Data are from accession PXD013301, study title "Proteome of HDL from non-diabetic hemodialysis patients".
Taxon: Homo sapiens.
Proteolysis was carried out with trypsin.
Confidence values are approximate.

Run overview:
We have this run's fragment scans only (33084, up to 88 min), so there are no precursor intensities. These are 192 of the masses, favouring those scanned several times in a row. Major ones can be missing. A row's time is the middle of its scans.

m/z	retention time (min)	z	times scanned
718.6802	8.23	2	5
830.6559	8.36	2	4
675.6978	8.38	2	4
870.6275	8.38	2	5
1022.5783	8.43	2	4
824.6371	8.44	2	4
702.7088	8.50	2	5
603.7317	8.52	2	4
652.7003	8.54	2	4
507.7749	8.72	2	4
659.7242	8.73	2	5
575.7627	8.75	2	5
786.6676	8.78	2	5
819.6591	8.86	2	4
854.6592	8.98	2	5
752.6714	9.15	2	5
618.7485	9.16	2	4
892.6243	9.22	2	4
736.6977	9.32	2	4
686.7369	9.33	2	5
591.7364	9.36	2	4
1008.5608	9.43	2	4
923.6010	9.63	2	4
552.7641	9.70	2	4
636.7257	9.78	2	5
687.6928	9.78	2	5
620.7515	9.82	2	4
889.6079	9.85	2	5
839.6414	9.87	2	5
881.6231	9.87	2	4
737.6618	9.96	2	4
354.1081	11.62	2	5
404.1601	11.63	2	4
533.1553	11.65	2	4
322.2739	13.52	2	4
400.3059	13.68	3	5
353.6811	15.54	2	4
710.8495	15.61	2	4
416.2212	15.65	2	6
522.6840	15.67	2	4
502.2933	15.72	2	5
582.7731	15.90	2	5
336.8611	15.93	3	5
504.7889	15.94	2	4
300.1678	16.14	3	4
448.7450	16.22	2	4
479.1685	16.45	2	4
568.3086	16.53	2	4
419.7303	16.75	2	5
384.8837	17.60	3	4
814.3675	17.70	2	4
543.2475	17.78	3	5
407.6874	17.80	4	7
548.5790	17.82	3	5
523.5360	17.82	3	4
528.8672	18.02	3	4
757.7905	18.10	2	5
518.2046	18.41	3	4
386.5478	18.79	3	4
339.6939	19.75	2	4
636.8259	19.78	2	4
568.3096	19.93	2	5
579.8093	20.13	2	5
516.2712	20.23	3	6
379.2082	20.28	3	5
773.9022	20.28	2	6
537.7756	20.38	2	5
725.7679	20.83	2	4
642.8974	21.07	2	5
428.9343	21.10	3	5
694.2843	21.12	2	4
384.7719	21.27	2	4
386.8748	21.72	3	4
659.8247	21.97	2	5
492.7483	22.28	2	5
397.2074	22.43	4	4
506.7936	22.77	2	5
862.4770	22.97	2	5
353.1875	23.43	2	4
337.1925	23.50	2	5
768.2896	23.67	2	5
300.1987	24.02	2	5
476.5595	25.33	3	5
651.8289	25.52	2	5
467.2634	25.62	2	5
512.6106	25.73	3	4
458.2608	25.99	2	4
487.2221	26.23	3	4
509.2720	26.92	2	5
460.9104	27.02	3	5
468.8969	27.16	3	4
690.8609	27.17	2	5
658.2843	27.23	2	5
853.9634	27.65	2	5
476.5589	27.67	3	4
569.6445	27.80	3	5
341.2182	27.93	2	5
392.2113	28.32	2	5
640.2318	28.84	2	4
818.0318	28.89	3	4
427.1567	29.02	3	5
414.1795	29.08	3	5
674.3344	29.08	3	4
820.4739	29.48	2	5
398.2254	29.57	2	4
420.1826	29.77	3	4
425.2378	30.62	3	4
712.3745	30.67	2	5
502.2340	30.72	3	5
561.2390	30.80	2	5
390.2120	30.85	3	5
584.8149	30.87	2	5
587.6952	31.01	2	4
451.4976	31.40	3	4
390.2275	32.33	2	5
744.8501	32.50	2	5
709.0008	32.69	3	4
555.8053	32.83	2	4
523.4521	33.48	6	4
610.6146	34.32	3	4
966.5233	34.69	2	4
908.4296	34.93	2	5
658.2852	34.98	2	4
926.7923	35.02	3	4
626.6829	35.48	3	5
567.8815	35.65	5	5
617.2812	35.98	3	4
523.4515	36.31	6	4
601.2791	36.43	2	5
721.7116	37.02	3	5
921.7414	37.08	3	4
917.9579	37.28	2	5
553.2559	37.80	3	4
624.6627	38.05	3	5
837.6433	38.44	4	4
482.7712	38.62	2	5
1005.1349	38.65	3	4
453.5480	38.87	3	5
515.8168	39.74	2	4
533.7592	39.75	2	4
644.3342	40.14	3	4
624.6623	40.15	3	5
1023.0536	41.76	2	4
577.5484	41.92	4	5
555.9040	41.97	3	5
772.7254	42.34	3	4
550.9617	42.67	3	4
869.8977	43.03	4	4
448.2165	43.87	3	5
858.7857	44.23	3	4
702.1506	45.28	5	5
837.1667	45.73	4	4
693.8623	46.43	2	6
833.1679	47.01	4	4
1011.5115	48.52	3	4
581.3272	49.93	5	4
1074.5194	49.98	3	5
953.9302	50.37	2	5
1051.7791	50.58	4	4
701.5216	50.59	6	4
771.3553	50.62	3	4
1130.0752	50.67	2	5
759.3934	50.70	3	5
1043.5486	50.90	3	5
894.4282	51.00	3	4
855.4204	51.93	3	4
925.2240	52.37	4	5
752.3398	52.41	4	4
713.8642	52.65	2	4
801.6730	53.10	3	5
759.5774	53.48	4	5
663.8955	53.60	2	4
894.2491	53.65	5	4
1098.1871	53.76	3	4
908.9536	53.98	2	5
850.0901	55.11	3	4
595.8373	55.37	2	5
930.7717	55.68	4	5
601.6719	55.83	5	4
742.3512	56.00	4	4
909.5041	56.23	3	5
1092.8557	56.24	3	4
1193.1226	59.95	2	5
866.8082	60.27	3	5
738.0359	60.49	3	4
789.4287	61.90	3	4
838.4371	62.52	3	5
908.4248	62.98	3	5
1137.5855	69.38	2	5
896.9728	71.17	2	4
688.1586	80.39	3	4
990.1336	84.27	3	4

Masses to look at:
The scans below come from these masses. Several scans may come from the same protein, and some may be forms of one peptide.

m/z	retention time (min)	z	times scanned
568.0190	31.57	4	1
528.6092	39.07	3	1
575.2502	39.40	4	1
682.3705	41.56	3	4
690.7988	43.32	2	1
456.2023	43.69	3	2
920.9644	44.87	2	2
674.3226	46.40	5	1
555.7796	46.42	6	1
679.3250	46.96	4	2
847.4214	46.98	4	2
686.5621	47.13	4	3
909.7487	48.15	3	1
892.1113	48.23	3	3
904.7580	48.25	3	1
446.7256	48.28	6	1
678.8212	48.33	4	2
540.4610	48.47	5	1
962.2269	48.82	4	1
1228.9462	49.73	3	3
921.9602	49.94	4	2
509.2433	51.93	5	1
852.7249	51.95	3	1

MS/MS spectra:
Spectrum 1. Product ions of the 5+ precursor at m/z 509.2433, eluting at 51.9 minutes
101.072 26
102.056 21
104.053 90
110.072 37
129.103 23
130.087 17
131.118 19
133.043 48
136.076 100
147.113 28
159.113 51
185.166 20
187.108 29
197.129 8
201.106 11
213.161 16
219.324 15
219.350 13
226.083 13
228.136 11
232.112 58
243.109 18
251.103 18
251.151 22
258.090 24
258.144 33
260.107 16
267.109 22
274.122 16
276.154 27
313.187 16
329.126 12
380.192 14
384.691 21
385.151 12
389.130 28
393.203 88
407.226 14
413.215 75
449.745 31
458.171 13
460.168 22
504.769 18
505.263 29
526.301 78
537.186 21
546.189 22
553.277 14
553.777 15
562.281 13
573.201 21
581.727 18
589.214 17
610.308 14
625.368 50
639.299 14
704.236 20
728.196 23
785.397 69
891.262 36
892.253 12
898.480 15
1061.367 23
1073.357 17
Peak assignments:
  101.072 Q immonium
  102.056 E immonium
  104.053 M immonium
  110.072 H immonium
  129.103 y1-H2O
  130.087 y1-NH3
  133.043 C(cam) immonium
  136.076 Y immonium
  147.113 y1
  159.113 SV-CO internal
  185.166 VL-CO internal
  187.108 SV internal
  201.106 a2
  213.161 VL internal
  228.136 LN internal
  232.112 C[+57.0215]V-CO internal
  243.109 NQ internal
  251.151 LH internal
  258.090 PC[+57.0215] internal
  258.144 y2-H2O
  260.107 C[+57.0215]V internal
  267.109 HE internal
  274.122 LC[+57.0215] internal
  276.154 y2
  313.187 y5++
  329.126 PC[+57.0215]A internal
  380.192 LHE internal
  384.691 y6-NH3++
  389.130 b3
  393.203 y6++
  413.215 y3
  449.745 y7++
  458.171 PC[+57.0215]AE internal
  460.168 b4
  504.769 y8-H2O++
  505.263 y8-NH3++
  526.301 y4
  562.281 y9-NH3++
  589.214 b5
  625.368 y5
  728.196 b6
  785.397 y6
  891.262 b7
  898.480 y7
  1073.357 b9-H2O
Peptide candidates:
1. MPC[+57.0215]AEDYLSVVLNQLC[+57.0215]VLHEK with an aluminium ion in place of three protons (+23.958 Da) (unlocalised) 90%

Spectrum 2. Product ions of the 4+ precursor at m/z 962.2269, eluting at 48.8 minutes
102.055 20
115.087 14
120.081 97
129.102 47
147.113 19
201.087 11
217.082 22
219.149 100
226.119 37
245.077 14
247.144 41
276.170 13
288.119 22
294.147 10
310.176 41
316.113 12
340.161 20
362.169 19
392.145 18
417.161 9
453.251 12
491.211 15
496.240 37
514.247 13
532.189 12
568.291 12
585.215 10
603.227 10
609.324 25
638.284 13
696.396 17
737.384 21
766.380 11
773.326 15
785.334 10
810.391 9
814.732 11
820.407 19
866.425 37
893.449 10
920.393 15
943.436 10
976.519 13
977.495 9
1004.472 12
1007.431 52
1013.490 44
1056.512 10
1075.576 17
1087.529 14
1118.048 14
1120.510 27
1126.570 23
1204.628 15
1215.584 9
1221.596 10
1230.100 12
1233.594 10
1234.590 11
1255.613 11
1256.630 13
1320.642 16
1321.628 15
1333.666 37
Peak assignments:
  102.055 E immonium
  120.081 F immonium
  129.102 y1-H2O
  147.113 y1
  217.082 DE-CO internal
  219.149 a2
  226.119 PQ internal
  245.077 DE internal
  247.144 b2
  276.170 FK internal
  310.176 y2
  340.161 PQN internal
  362.169 b3
  392.145 FDE internal
  491.211 b4
  496.240 y4
  609.324 y5
  638.284 b5
  737.384 y6
  766.380 b6
  866.425 y7
  893.449 b15++
  976.519 b8
  1013.490 y8
  1075.576 b9
  1087.529 y16++
  1126.570 y9
  1204.628 b10
  1255.613 y10
  1321.628 y20++
  1333.666 b11
Peptide candidates:
1. VFDEFKPLVEEPQNLIK[+162.0528]QNC[+57.0215]ELFEQLGEYK 80%

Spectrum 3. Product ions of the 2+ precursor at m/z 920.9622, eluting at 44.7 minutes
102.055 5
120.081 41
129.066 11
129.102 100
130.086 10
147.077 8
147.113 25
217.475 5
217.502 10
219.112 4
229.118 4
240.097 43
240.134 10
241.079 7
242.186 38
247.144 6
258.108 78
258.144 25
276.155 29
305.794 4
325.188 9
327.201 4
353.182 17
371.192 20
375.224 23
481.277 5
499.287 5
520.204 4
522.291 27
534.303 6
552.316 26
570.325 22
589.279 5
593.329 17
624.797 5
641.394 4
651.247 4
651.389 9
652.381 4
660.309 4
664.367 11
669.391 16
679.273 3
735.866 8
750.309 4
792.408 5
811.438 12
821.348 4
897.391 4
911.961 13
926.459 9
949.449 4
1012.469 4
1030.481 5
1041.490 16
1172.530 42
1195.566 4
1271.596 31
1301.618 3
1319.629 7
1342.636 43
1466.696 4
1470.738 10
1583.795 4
Peak assignments:
  102.055 a1
  120.081 F immonium
  129.102 y1-H2O
  130.086 y1-NH3
  147.113 y1
  219.112 FA internal
  229.118 VE internal
  240.097 b2-H2O
  241.079 b2-NH3
  242.186 LK internal
  247.144 FV internal
  258.108 b2
  258.144 y2-H2O
  276.155 y2
  353.182 b3-H2O
  371.192 b3
  375.224 y3
  481.277 b4-H2O
  499.287 b4
  522.291 y4
  552.316 b5-H2O
  570.325 b5
  589.279 b10++
  593.329 y5
  624.797 b11++
  641.394 a6
  651.389 b6-H2O
  664.367 y6
  669.391 b6
  735.866 y13++
  792.408 y14++
  811.438 y7
  911.961 p-H2O++
  926.459 y8
  1012.469 b9-H2O
  1030.481 b9
  1041.490 y9
  1172.530 y10
  1271.596 y11
  1301.618 b12-H2O
  1319.629 b12
  1342.636 y12
  1466.696 b13
  1470.738 y13
  1583.795 y14
Peptide candidates:
1. EQLKAVMDDFAAFVEK 99%

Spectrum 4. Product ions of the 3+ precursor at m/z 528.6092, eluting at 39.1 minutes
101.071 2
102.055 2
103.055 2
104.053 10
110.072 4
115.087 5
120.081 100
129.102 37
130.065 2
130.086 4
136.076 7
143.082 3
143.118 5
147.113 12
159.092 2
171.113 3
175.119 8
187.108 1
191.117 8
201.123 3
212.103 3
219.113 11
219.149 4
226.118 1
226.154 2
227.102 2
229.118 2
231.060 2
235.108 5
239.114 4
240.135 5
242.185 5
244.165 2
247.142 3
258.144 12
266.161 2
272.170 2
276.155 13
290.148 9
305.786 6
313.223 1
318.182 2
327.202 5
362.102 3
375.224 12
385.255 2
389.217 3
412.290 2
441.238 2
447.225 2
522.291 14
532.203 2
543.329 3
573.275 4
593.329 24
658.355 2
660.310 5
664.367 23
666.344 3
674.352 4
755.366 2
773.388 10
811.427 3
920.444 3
Against scan 3, this peptide measures about 257.10 Da lighter. Shared peaks include that scan's y1, y2, y3, y4, y5, y6 and y7. Shifted by that mass: scan 3's b4 to 242.185 (b2 here), b5 to 313.223 (b3 here), b6 to 412.290 (b4 here), b9 to 773.388 (b7 here).
Peak assignments:
  102.055 E immonium
  104.053 M immonium
  115.087 AA-CO internal
  120.081 F immonium
  129.102 y1-H2O
  130.086 y1-NH3
  143.082 AA internal
  143.118 AV-CO internal
  147.113 y1
  171.113 AV internal
  191.117 FA-CO internal
  201.123 VE-CO internal
  219.113 FA internal
  219.149 FV-CO internal
  229.118 VE internal
  231.060 DD internal
  242.185 b2
  247.142 FV internal
  258.144 y2-H2O
  272.170 b5++
  276.155 y2
  290.148 FAA internal
  313.223 b3
  318.182 AFV internal
  362.102 MDD internal
  375.224 y3
  389.217 AAFV internal
  412.290 b4
  447.225 AFVE internal
  522.291 y4
  543.329 b5
  593.329 y5
  658.355 b6
  664.367 y6
  755.366 b7-H2O
  773.388 b7
  811.427 y7
  920.444 b8
Peptide candidates:
1. LKAVMDDFAAFVEK 99%

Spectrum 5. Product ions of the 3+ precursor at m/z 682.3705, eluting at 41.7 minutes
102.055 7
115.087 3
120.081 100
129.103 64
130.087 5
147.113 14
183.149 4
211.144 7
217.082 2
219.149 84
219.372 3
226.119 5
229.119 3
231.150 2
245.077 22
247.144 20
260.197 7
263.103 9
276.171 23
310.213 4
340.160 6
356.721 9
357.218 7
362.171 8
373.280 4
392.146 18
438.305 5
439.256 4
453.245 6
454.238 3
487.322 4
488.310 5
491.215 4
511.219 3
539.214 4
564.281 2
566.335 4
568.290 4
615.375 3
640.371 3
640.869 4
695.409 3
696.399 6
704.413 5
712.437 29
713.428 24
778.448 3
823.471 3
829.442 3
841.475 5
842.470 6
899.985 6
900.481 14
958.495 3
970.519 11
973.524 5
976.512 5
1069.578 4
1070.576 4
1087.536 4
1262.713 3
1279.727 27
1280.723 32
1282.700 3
Peak assignments:
  102.055 E immonium
  120.081 F immonium
  129.103 y1-H2O
  130.087 y1-NH3
  147.113 y1
  183.149 PL-CO internal
  211.144 PL internal
  217.082 DE-CO internal
  219.149 a2
  226.119 PQ internal
  229.119 VE internal
  245.077 DE internal
  247.144 b2
  260.197 y2
  263.103 FD internal
  276.171 FK internal
  310.213 PLV internal
  340.160 PQN internal
  356.721 y6++
  362.171 b3
  373.280 y3
  392.146 FDE internal
  438.305 KPLV internal
  439.256 PLVE internal
  453.245 PQNL internal
  487.322 y4
  491.215 b4
  539.214 FDEF internal
  615.375 y5
  640.371 y11++
  640.869 y11++ isotope
  695.409 y6-NH3
  704.413 y12++
  712.437 y6
  823.471 y7-H2O
  841.475 y7
  842.470 y14++
  899.985 y15++
  958.495 b8-H2O
  970.519 y8
  973.524 y16++
  976.512 b8
  1069.578 y9
  1070.576 y9 isotope
  1262.713 y11-NH3
  1279.727 y11
  1280.723 y11 isotope
Peptide candidates:
1. VFDEFKPLVEEPQNLIK 99%

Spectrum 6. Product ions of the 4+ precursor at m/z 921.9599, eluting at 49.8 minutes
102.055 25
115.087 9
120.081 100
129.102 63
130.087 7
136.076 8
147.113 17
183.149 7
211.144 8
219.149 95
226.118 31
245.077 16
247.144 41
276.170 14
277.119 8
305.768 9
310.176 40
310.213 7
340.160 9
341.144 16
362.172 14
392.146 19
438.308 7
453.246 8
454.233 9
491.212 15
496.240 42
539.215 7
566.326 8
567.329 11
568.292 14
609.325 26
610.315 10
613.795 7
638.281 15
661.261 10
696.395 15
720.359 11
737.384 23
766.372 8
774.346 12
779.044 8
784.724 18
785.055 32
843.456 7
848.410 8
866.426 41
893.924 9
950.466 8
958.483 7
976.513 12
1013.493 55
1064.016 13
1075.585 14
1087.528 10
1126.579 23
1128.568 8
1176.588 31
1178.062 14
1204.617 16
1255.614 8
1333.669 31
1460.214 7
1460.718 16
Compared with scan 5, the neutral mass is about 1639.72 Da heavier. Recurring here: that scan's b2, b3, b4, b8 and y1. Shifted by that mass, divided by the ion's charge: that scan's y6++ to 1176.588 (y19++ here), y11++ to 1460.214 (y24++ here).
Peak assignments:
  102.055 E immonium
  120.081 F immonium
  129.102 y1-H2O
  130.087 y1-NH3
  136.076 Y immonium
  147.113 y1
  183.149 PL-CO internal
  211.144 PL internal
  219.149 a2
  226.118 PQ internal
  245.077 DE internal
  247.144 b2
  276.170 FK internal
  277.119 EF internal
  310.176 y2
  310.213 PLV internal
  340.160 PQN internal
  362.172 b3
  392.146 FDE internal
  438.308 KPLV internal
  453.246 PQNL internal
  491.212 b4
  496.240 y4
  539.215 FDEF internal
  566.326 PQNLI internal
  609.325 y5
  638.281 b5
  720.359 y6-NH3
  737.384 y6
  766.372 b6
  784.724 y19+++
  785.055 y19+++ isotope
  848.410 y7-H2O
  866.426 y7
  893.924 y14++
  950.466 y15++
  976.513 b8
  1013.493 y8
  1064.016 y17++
  1075.585 b9
  1126.579 y9
  1176.588 y19++
  1204.617 b10
  1255.614 y10
  1333.669 b11
  1460.214 y24++
  1460.718 y24++ isotope
Peptide candidates:
1. VFDEFKPLVEEPQNLIKQN[+0.9840]C[+57.0215]ELFEQLGEYK 70%
2. VFDEFKPLVEEPQNLIKQ[+0.9840]NC[+57.0215]ELFEQLGEYK 20%
Too few site-determining ions to place the modification firmly.

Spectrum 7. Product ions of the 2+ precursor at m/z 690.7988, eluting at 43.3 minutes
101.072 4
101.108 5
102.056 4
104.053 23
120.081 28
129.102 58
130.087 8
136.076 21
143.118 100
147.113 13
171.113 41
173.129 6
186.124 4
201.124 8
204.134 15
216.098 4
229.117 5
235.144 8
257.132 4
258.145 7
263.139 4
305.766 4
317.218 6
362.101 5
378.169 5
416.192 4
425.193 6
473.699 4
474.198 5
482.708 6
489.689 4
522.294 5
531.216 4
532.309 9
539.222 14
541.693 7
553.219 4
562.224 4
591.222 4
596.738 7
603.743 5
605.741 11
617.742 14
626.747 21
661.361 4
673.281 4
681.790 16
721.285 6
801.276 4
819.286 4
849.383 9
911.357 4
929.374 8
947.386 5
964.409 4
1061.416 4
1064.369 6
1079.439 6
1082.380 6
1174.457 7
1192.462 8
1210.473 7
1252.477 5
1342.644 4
Peak assignments: no assignments
Peptide candidates: no peptide assigned

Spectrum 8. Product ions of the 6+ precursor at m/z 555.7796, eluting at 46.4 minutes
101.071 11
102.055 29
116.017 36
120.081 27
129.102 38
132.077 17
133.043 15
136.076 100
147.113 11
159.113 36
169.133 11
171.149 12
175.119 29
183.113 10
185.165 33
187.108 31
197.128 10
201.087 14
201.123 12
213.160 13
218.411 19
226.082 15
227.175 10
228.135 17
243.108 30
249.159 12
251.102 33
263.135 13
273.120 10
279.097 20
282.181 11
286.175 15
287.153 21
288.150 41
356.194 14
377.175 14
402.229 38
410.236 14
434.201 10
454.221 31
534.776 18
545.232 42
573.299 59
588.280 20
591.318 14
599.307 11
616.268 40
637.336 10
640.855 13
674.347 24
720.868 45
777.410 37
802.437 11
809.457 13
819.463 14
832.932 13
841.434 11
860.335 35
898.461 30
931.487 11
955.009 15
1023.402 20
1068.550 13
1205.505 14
Peak assignments:
  101.071 Q immonium
  102.055 E immonium
  133.043 C(cam) immonium
  136.076 Y immonium
  159.113 SV-CO internal
  169.133 PV-CO internal
  175.119 y1
  183.113 LS-H2O internal
  185.165 VL-CO internal
  187.108 SV internal
  197.128 PV internal
  201.087 AE internal
  201.123 LS internal
  213.160 VL internal
  228.135 LN internal
  243.108 NQ internal
  251.102 DY-CO internal
  273.120 b4++
  279.097 DY internal
  286.175 SVV internal
  287.153 y5++
  288.150 b2
  356.194 LNQ internal
  377.175 y3
  534.776 y9++
  545.232 b4
  573.299 y5
  591.318 y10++
  599.307 y15+++
  616.268 b5
  640.855 y11++
  674.347 y6
  720.868 y12++
  777.410 y13++
  802.437 y7
  832.932 y14-NH3++
  841.434 y14++
  860.335 b7
  898.461 y15++
  931.487 y8
  955.009 y16++
  1023.402 b8
  1068.550 y9
  1205.505 b10-H2O
Peptide candidates:
1. RMPC[+57.0215]AEDYLSVVLNQLC[+57.0215]VLHEKTPVSDR 99%

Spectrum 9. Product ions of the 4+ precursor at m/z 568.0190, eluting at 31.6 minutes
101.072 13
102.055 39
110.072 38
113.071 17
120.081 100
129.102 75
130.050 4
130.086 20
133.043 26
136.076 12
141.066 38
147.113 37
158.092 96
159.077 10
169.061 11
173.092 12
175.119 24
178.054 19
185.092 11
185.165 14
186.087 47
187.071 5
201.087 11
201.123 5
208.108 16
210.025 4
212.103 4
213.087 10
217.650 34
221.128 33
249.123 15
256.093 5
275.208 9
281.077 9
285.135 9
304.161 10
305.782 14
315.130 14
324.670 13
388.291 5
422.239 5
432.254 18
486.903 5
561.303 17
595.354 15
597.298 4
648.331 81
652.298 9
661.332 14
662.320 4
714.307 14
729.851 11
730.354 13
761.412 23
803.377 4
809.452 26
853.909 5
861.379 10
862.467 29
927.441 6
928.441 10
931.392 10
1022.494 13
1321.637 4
Peak assignments:
  102.055 E immonium
  110.072 H immonium
  120.081 F immonium
  133.043 C(cam) immonium
  158.092 a2
  159.077 AD-CO internal
  169.061 b2-NH3
  173.092 AE-CO internal
  175.119 y1
  186.087 b2
  187.071 AD internal
  201.087 AE internal
  201.123 LS internal
  221.128 TF-CO internal
  249.123 TF internal
  285.135 FH internal
  304.161 y2
  315.130 b3
  324.670 y5++
  432.254 y3
  486.903 y12+++
  561.303 y4
  648.331 y5
  661.332 y11++
  729.851 y12++
  730.354 y12++ isotope
  761.412 y6
  803.377 y13++
  853.909 y14++
  862.467 y7
  927.441 y15++
  931.392 b8-NH3
  1022.494 y8
  1321.637 y11
Peptide candidates:
1. NAETFTFHADIC[+57.0215]TLSEKER 99%

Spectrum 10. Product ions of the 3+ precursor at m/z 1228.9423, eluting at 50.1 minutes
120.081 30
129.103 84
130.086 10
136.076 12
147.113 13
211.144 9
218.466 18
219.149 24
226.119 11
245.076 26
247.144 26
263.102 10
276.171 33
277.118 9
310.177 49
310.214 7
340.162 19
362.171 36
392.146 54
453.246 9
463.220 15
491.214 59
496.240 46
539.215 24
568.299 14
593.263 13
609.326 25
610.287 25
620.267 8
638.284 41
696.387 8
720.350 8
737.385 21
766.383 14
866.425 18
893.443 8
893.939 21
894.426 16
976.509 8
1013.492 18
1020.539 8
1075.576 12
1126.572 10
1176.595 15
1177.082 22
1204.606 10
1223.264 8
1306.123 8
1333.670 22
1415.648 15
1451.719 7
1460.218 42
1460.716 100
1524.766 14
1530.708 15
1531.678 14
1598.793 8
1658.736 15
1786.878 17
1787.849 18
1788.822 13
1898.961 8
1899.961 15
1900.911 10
Relative to scan 5, this peptide measures about 1639.72 Da heavier. The peaks in common include that scan's b2, b3, b4, b8 and y1. Moved by the same mass, divided by the ion's charge: scan 5's y6++ to 1176.595 (y19++ here), y11++ to 1460.218 (y24++ here).
Peak assignments:
  120.081 F immonium
  129.103 y1-H2O
  130.086 y1-NH3
  136.076 Y immonium
  147.113 y1
  211.144 PL internal
  219.149 a2
  226.119 PQ internal
  245.076 DE internal
  247.144 b2
  263.102 FD internal
  276.171 FK internal
  277.118 EF internal
  310.177 y2
  310.214 PLV internal
  340.162 PQN internal
  362.171 b3
  392.146 FDE internal
  453.246 PQNL internal
  463.220 a4
  491.214 b4
  496.240 y4
  539.215 FDEF internal
  568.299 PLVEE internal
  609.326 y5
  610.287 a5
  620.267 b5-H2O
  638.284 b5
  720.350 y6-NH3
  737.385 y6
  766.383 b6
  866.425 y7
  893.443 b15++
  976.509 b8
  1013.492 y8
  1075.576 b9
  1126.572 y9
  1176.595 y19++
  1204.606 b10
  1223.264 p-NH3+++
  1333.670 b11
  1415.648 y11
  1451.719 y24-NH3++
  1460.218 y24++
  1460.716 y24++ isotope
  1658.736 y13
  1898.961 b16
  1899.961 b16 isotope
Peptide candidates:
1. VFDEFKPLVEEPQNLIKQN[+0.9840]C[+57.0215]ELFEQLGEYK 65%
2. VFDEFKPLVEEPQNLIKQ[+0.9840]NC[+57.0215]ELFEQLGEYK 15%
3. VFDEFKPLVEEPQN[+0.9840]LIKQNC[+57.0215]ELFEQLGEYK 10%
4. VFDEFKPLVEEPQ[+0.9840]NLIKQNC[+57.0215]ELFEQLGEYK 5%
Too few site-determining ions to place the modification firmly.

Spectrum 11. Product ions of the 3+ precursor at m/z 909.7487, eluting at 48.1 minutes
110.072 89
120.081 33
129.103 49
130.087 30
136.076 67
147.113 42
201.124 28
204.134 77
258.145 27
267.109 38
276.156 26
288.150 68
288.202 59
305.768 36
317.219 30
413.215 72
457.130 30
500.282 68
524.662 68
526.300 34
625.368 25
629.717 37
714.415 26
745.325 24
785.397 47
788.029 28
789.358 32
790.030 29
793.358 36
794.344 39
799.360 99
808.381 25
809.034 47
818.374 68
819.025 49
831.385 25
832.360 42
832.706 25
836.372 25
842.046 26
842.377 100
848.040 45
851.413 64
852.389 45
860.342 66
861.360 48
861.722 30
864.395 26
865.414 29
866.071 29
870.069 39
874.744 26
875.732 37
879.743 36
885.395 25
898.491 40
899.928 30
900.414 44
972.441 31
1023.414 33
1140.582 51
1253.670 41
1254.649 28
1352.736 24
Relative to scan 1, the neutral mass is about 185.04 Da heavier. Recurring here: that scan's y1, y2, y3, y4, y5, y6 and y7.
Peak assignments:
  110.072 H immonium
  129.103 y1-H2O
  130.087 y1-NH3
  136.076 Y immonium
  147.113 y1
  258.145 y2-H2O
  276.156 y2
  288.150 b2
  413.215 y3
  457.130 b7++
  526.300 y4
  625.368 y5
  629.717 b10-H2O++
  785.397 y6
  898.491 y7
  1140.582 y9
  1253.670 y10
  1352.736 y11
Peptide candidates:
1. RMPC[+57.0215]AEDYLSVVLNQLC[+57.0215]VLHEK with an iron(III) ion in place of three protons (+52.911 Da); the site is not settled 90%

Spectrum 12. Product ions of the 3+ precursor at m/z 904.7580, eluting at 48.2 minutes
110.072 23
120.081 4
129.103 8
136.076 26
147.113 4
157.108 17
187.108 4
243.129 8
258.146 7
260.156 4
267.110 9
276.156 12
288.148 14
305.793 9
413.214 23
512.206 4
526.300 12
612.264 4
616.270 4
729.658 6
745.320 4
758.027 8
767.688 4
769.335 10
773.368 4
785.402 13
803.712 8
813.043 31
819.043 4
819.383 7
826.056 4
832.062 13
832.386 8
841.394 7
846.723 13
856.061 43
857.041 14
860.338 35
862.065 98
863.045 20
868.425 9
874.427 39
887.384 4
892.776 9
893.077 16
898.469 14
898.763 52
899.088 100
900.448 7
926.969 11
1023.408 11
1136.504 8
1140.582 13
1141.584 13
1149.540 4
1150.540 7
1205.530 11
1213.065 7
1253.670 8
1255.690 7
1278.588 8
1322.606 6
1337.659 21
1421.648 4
Peak assignments: no assignments
Peptide candidates: unassigned

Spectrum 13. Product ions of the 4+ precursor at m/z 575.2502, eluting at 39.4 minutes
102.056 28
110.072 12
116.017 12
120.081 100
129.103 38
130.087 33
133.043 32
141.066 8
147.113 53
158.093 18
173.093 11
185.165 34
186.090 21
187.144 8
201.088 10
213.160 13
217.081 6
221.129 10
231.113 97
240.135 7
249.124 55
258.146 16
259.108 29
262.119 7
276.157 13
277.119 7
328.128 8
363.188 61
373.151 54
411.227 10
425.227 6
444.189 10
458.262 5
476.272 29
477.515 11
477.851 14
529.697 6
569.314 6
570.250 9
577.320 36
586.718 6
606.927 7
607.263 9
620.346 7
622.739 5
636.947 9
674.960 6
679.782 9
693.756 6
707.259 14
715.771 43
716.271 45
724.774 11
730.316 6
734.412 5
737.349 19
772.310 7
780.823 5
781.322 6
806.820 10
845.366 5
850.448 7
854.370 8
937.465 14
Peak assignments:
  102.056 a1
  110.072 H immonium
  120.081 F immonium
  129.103 y1-H2O
  130.087 y1-NH3
  133.043 C(cam) immonium
  147.113 y1
  173.093 y3-H2O++
  201.088 AE internal
  217.081 SE internal
  249.124 a2
  258.146 y2-H2O
  259.108 b2-H2O
  262.119 FN internal
  276.157 y2
  277.119 b2
  363.188 y3
  373.151 b3-H2O
  444.189 b4-H2O
  458.262 y4-H2O
  476.272 y4
  577.320 y5
  715.771 b12-H2O++
  716.271 b12-NH3++
  724.774 b12++
  730.316 y12++
  737.349 y6
  772.310 b13-H2O++
  781.322 b13++
  845.366 y14-H2O++
  854.370 y14++
Peptide candidates:
1. EFNAETFTFHADIC[+57.0215]TLSEK + a potassium ion in place of a proton (+37.956 Da) (site open) 90%

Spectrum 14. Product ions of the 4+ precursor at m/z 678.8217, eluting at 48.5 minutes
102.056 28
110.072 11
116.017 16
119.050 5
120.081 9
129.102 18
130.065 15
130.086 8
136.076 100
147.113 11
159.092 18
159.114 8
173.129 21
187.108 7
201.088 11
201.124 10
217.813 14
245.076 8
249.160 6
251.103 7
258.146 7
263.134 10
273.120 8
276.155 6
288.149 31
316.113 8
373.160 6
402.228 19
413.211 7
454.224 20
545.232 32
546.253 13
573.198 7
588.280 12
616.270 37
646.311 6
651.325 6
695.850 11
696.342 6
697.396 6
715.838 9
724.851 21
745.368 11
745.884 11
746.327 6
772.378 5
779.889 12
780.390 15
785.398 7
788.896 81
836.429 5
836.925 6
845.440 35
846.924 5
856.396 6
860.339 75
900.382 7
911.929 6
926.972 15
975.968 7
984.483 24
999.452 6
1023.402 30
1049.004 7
Peak assignments: no assignments
Peptide candidates: not identified

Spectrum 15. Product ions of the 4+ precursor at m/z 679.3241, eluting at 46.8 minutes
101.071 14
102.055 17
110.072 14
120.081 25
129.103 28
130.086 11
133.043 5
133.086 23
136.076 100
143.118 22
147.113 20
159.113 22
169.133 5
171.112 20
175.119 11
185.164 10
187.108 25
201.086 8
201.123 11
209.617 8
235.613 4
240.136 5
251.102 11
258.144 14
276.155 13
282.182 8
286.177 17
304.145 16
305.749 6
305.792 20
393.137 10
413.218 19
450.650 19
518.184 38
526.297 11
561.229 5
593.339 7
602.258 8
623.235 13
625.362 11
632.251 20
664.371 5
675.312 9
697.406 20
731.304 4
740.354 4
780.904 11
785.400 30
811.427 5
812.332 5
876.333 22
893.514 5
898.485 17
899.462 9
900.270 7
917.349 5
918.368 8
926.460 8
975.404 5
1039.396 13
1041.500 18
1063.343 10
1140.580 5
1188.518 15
Against scan 1, this peptide measures about 172.09 Da heavier. The peaks in common include scan 1's y1, y2, y3, y4, y5, y6 and y7. Moved by the same mass: that scan's b3 to 561.229 (b4 here), b7 to 1063.343 (b8 here).
Peak assignments:
  101.071 Q immonium
  102.055 E immonium
  110.072 H immonium
  129.103 y1-H2O
  130.086 y1-NH3
  133.043 C(cam) immonium
  136.076 Y immonium
  147.113 y1
  258.144 y2-H2O
  276.155 y2
  286.177 SVV internal
  304.145 b2
  393.137 b6++
  413.218 y3
  450.650 b7++
  526.297 y4
  561.229 b4
  623.235 b10-H2O++
  625.362 y5
  632.251 b10++
  731.304 b12++
  785.400 y6
  898.485 y7
  1063.343 b8
  1140.580 y9
Peptide candidates:
1. RM[+15.9949]PC[+57.0215]AEDYLSVVLNQLC[+57.0215]VLHEK and an aluminium ion in place of three protons (+23.958 Da), position not fixed by the fragments 90%

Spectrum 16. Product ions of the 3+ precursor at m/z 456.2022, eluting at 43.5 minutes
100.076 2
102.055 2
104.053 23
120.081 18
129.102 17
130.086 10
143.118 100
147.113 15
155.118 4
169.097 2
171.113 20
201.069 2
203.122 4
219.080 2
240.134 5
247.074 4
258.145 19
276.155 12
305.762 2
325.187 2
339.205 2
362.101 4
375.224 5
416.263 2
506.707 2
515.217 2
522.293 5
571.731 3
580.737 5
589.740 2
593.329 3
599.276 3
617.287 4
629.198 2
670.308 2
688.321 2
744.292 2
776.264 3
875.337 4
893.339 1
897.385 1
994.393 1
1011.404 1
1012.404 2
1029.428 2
Against scan 4, this peptide measures about 217.22 Da lighter. The peaks in common include scan 4's y1, y2, y3, y4 and y5.
Peak assignments:
  102.055 E immonium
  104.053 M immonium
  120.081 F immonium
  129.102 y1-H2O
  130.086 y1-NH3
  143.118 a2
  147.113 y1
  171.113 b2
  258.145 y2-H2O
  276.155 y2
  375.224 y3
  522.293 y4
  589.740 y10-H2O++
  593.329 y5
Peptide candidates:
1. AVMDDFAAFVEK plus an aluminium ion in place of three protons (+23.958 Da), site not determined 90%

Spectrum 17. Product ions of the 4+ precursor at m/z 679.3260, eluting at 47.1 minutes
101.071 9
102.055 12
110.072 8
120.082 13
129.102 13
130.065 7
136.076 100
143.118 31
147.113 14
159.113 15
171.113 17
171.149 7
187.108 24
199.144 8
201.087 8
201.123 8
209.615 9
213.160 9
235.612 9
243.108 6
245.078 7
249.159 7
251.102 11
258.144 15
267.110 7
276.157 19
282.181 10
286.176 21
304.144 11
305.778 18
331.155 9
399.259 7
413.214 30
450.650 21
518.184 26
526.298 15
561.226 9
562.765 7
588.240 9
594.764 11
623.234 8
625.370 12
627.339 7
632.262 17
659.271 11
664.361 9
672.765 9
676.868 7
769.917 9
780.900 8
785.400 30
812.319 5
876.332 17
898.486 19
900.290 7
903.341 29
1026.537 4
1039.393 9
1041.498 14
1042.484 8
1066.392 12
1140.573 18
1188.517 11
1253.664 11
The same precursor as scan 15 and at about the same time. Recurring here: scan 15's y1, y2, y3, y4, y5, y6, y7 and y9.
Peak assignments:
  101.071 Q immonium
  102.055 E immonium
  110.072 H immonium
  129.102 y1-H2O
  136.076 Y immonium
  147.113 y1
  159.113 SV-CO internal
  171.149 VV-CO internal
  187.108 SV internal
  199.144 VV internal
  201.123 LS internal
  213.160 VL internal
  243.108 NQ internal
  258.144 y2-H2O
  267.110 HE internal
  276.157 y2
  286.176 SVV internal
  304.144 b2
  399.259 LSVV internal
  413.214 y3
  450.650 b7++
  526.298 y4
  561.226 b4
  623.234 b10-H2O++
  625.370 y5
  627.339 y10++
  632.262 b5
  672.765 b11-H2O++
  676.868 y11++
  769.917 y13++
  785.400 y6
  898.486 y7
  900.290 b7
  1026.537 y8
  1140.573 y9
  1253.664 y10
Peptide candidates:
1. RM[+15.9949]PC[+57.0215]AEDYLSVVLNQLC[+57.0215]VLHEK and an aluminium ion in place of three protons (+23.958 Da), position not fixed by the fragments 90%

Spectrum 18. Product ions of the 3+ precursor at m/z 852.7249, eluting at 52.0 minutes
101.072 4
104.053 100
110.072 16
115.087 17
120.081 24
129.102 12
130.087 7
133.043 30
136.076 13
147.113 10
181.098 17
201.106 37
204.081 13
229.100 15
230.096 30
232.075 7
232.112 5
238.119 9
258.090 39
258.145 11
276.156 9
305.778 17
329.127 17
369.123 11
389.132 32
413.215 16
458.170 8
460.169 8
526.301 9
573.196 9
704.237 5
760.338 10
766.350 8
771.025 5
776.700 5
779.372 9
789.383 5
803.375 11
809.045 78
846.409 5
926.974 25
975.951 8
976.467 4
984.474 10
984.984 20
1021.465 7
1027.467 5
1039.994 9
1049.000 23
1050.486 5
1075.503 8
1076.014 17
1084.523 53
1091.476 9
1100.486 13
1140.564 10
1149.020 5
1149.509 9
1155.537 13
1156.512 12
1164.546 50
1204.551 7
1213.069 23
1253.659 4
Peak assignments: no assignments
Peptide candidates: unassigned

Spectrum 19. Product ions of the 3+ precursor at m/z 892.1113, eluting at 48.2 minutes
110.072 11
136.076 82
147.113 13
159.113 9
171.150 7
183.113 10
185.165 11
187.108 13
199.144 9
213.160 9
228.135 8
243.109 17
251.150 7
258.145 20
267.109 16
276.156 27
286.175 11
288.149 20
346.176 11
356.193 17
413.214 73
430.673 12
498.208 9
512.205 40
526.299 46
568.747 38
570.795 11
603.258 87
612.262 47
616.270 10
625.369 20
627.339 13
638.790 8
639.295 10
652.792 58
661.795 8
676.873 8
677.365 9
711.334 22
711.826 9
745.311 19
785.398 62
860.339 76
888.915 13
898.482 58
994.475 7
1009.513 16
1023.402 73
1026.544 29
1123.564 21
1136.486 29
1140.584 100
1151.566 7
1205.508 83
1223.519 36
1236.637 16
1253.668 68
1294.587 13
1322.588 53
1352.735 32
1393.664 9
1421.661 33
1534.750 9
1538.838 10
Relative to scan 11, this peptide measures about 52.91 Da lighter. The peaks in common include scan 11's y3, y4, y5, y6, y7, y9, y10 and y11. Moved by the same mass, divided by the ion's charge: scan 11's b7++ to 430.673.
Peak assignments:
  110.072 H immonium
  136.076 Y immonium
  147.113 y1
  159.113 SV-CO internal
  171.150 VV-CO internal
  185.165 VL-CO internal
  187.108 SV internal
  199.144 VV internal
  213.160 VL internal
  228.135 LN internal
  243.109 NQ internal
  251.150 LH internal
  258.145 y2-H2O
  267.109 HE internal
  276.156 y2
  286.175 SVV internal
  288.149 b2
  356.193 LNQ internal
  413.214 y3
  430.673 b7++
  512.205 b8++
  526.299 y4
  568.747 b9++
  570.795 y9++
  603.258 b10-H2O++
  612.262 b10++
  616.270 b5
  625.369 y5
  627.339 y10++
  652.792 b11-H2O++
  661.795 b11++
  676.873 y11++
  711.334 b12++
  745.311 b6
  785.398 y6
  860.339 b7
  898.482 y7
  1009.513 y8-NH3
  1023.402 b8
  1026.544 y8
  1123.564 y9-NH3
  1136.486 b9
  1140.584 y9
  1205.508 b10-H2O
  1223.519 b10
  1236.637 y10-NH3
  1253.668 y10
  1294.587 a11
  1322.588 b11
  1352.735 y11
  1393.664 a12
  1421.661 b12
  1534.750 b13
  1538.838 y13
Peptide candidates:
1. RMPC[+57.0215]AEDYLSVVLNQLC[+57.0215]VLHEK 99%

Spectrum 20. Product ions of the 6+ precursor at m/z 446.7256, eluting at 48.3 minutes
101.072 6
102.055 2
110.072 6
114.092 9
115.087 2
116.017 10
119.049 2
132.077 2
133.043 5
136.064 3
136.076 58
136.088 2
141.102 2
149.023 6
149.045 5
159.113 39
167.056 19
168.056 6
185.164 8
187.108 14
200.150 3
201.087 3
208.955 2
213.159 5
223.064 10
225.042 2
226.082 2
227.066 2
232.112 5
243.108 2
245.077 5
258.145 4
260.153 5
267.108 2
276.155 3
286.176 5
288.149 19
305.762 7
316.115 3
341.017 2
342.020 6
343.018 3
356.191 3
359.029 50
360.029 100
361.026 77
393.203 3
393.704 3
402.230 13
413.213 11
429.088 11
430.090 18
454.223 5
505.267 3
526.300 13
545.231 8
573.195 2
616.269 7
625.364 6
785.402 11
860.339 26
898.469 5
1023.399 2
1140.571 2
Peak assignments:
  101.072 Q immonium
  102.055 E immonium
  110.072 H immonium
  133.043 C(cam) immonium
  136.064 b2-NH3++
  136.076 Y immonium
  258.145 y2-H2O
  260.153 a2
  276.155 y2
  286.176 SVV internal
  288.149 b2
  316.115 AED internal
  356.191 LNQ internal
  393.203 y6++
  393.704 y6++ isotope
  413.213 y3
  505.267 y8-NH3++
  526.300 y4
  545.231 b4
  573.195 PC[+57.0215]AED internal
  616.269 b5
  625.364 y5
  785.402 y6
  860.339 b7
  898.469 y7
  1023.399 b8
  1140.571 y9
Peptide candidates:
1. RMPC[+57.0215]AEDYLSVVLNQLC[+57.0215]VLHEK with an M+1 precursor 99%

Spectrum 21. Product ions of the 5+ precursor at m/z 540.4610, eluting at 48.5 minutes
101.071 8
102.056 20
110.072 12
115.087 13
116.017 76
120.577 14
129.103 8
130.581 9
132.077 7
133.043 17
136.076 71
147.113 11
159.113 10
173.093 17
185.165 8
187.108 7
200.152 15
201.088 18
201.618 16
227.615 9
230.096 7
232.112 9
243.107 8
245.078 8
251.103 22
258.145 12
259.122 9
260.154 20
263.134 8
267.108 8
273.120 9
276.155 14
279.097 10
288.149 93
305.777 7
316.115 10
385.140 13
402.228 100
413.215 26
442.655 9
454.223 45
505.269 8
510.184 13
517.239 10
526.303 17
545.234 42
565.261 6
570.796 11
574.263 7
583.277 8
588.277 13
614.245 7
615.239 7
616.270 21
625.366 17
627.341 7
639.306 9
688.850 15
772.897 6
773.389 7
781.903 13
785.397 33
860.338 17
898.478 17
Peak assignments: no assignments
Peptide candidates: unknown

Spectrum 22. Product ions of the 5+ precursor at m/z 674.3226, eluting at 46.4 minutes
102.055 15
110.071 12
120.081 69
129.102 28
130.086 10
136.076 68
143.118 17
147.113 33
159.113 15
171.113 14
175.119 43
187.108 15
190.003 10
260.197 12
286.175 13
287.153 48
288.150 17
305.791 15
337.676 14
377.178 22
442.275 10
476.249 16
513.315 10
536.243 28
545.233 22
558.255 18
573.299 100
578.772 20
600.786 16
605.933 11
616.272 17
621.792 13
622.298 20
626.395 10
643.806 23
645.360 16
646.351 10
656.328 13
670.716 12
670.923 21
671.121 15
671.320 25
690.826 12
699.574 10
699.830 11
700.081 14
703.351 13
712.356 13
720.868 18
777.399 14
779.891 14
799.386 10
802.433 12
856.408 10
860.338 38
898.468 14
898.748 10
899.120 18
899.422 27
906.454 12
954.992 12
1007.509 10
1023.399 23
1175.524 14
Peak assignments: no assignments
Peptide candidates: unassigned

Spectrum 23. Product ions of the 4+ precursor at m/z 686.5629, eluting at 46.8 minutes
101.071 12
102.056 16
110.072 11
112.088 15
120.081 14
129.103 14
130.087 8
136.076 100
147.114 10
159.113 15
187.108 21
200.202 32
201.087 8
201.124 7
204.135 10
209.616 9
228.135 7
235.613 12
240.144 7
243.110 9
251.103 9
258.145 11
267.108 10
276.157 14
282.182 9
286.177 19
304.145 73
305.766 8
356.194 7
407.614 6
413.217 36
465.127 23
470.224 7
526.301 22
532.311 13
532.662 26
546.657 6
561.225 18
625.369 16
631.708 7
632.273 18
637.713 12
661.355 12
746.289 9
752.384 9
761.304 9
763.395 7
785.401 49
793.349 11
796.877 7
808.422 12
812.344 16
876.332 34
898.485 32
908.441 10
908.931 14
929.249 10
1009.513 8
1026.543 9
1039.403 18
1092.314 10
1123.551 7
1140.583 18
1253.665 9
Relative to scan 11, this peptide measures about 16.00 Da heavier. The peaks in common include that scan's y2, y3, y4, y5, y6, y7, y9 and y10. Shifted by that mass, divided by the ion's charge: that scan's b2 to 304.145, b7++ to 465.127.
Peak assignments:
  101.071 Q immonium
  102.056 E immonium
  110.072 H immonium
  112.088 R-NH3 immonium
  129.103 y1-H2O
  130.087 y1-NH3
  136.076 Y immonium
  147.114 y1
  159.113 SV-CO internal
  187.108 SV internal
  201.087 AE internal
  201.124 LS internal
  228.135 LN internal
  243.110 NQ internal
  258.145 y2-H2O
  267.108 HE internal
  276.157 y2
  286.177 SVV internal
  304.145 b2
  356.194 LNQ internal
  413.217 y3
  465.127 b7++
  526.301 y4
  546.657 b8++
  561.225 b4
  625.369 y5
  632.273 b5
  637.713 b10-H2O++
  761.304 b6
  785.401 y6
  898.485 y7
  929.249 b7
  1009.513 y8-NH3
  1026.543 y8
  1092.314 b8
  1123.551 y9-NH3
  1140.583 y9
  1253.665 y10
Peptide candidates:
1. RM[+15.9949]PC[+57.0215]AEDYLSVVLNQLC[+57.0215]VLHEK plus an iron(III) ion in place of three protons (+52.911 Da), site not determined 90%

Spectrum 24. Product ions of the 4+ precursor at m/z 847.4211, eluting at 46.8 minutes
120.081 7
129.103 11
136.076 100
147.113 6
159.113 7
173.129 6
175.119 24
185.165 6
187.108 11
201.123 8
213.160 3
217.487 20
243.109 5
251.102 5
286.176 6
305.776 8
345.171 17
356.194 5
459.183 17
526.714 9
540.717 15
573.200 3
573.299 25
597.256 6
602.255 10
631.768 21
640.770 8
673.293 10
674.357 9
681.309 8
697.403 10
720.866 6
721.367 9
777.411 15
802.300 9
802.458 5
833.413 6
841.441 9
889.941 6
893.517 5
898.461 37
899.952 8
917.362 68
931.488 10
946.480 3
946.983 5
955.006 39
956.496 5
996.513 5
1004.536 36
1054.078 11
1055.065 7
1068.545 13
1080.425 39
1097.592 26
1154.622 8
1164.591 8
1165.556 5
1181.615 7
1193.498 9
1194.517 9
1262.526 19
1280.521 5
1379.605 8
Peak assignments:
  136.076 Y immonium
  159.113 SV-CO internal
  173.129 LS-CO internal
  175.119 y1
  185.165 VL-CO internal
  187.108 SV internal
  201.123 LS internal
  213.160 VL internal
  243.109 NQ internal
  286.176 SVV internal
  345.171 b2
  356.194 LNQ internal
  459.183 b7++
  540.717 b8++
  573.200 PC[+57.0215]AED internal
  573.299 y5
  597.256 b9++
  602.255 b4
  631.768 b10-H2O++
  640.770 b10++
  673.293 b5
  674.357 y6
  681.309 b11-H2O++
  720.866 y12++
  721.367 y12++ isotope
  777.411 y13++
  841.441 y14++
  889.941 y15-NH3++
  898.461 y15++
  917.362 b7
  931.488 y8
  946.480 y16-NH3++
  946.983 y16-NH3++ isotope
  955.006 y16++
  1004.536 y17++
  1054.078 y18++
  1068.545 y9
  1080.425 b8
  1097.592 y19++
  1164.591 y10-NH3
  1181.615 y10
  1193.498 b9
  1262.526 b10-H2O
  1379.605 b11
Peptide candidates:
1. [+57.0215]-RMPC[+57.0215]AEDYLSVVLNQLC[+57.0215]VLHEKTPVSDR 35%
2. RM[+57.0215]PC[+57.0215]AEDYLSVVLNQLC[+57.0215]VLHEKTPVSDR 30%
Too few site-determining ions to place the modification firmly.

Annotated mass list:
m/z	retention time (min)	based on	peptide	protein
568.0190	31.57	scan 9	NAETFTFHADIC[+57.0215]TLSEKER	ALB
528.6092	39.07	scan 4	LKAVMDDFAAFVEK	ALB
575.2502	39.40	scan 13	EFNAETFTFHADIC[+57.0215]TLSEK + a potassium ion in place of a proton (+37.956 Da) (site open)	ALB
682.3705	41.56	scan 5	VFDEFKPLVEEPQNLIK	ALB
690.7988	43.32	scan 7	not assigned	-
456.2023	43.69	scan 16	AVMDDFAAFVEK plus an aluminium ion in place of three protons (+23.958 Da), site not determined	ALB
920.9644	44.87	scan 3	EQLKAVMDDFAAFVEK	ALB
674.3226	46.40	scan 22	not assigned	-
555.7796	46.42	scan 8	RMPC[+57.0215]AEDYLSVVLNQLC[+57.0215]VLHEKTPVSDR	ALB
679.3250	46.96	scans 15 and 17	RM[+15.9949]PC[+57.0215]AEDYLSVVLNQLC[+57.0215]VLHEK plus an aluminium ion in place of three protons (+23.958 Da), site not determined	ALB
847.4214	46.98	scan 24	[+57.0215]-RMPC[+57.0215]AEDYLSVVLNQLC[+57.0215]VLHEKTPVSDR (only a guess)	ALB, if the peptide is right
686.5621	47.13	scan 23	RM[+15.9949]PC[+57.0215]AEDYLSVVLNQLC[+57.0215]VLHEK and an iron(III) ion in place of three protons (+52.911 Da), position not fixed by the fragments	ALB
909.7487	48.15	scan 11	RMPC[+57.0215]AEDYLSVVLNQLC[+57.0215]VLHEK + an iron(III) ion in place of three protons (+52.911 Da) (site open)	ALB
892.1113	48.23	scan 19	RMPC[+57.0215]AEDYLSVVLNQLC[+57.0215]VLHEK	ALB
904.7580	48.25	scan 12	not assigned	-
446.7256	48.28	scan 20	RMPC[+57.0215]AEDYLSVVLNQLC[+57.0215]VLHEK with an M+1 precursor	ALB
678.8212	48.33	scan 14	not assigned	-
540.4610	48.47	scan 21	not assigned	-
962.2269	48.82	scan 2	VFDEFKPLVEEPQNLIK[+162.0528]QNC[+57.0215]ELFEQLGEYK (uncertain)	ALB, if the peptide is right
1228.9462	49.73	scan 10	VFDEFKPLVEEPQNLIKQN[+0.9840]C[+57.0215]ELFEQLGEYK (site uncertain)	ALB
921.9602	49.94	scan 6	VFDEFKPLVEEPQNLIKQN[+0.9840]C[+57.0215]ELFEQLGEYK (site uncertain)	ALB
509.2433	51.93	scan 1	MPC[+57.0215]AEDYLSVVLNQLC[+57.0215]VLHEK plus an aluminium ion in place of three protons (+23.958 Da), site not determined	ALB
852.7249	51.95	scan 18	not assigned	-

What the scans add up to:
- Scans 1, 3, 4, 5, 6, 8, 9, 10, 11, 13, 15, 16, 17, 19, 20 and 23: 10 peptides of Albumin (ALB, P02768). These scans cover residues 397-426, 469-496, 525-545 and 566-581 of its 609 residues. Scans 2 and 24 may belong here too.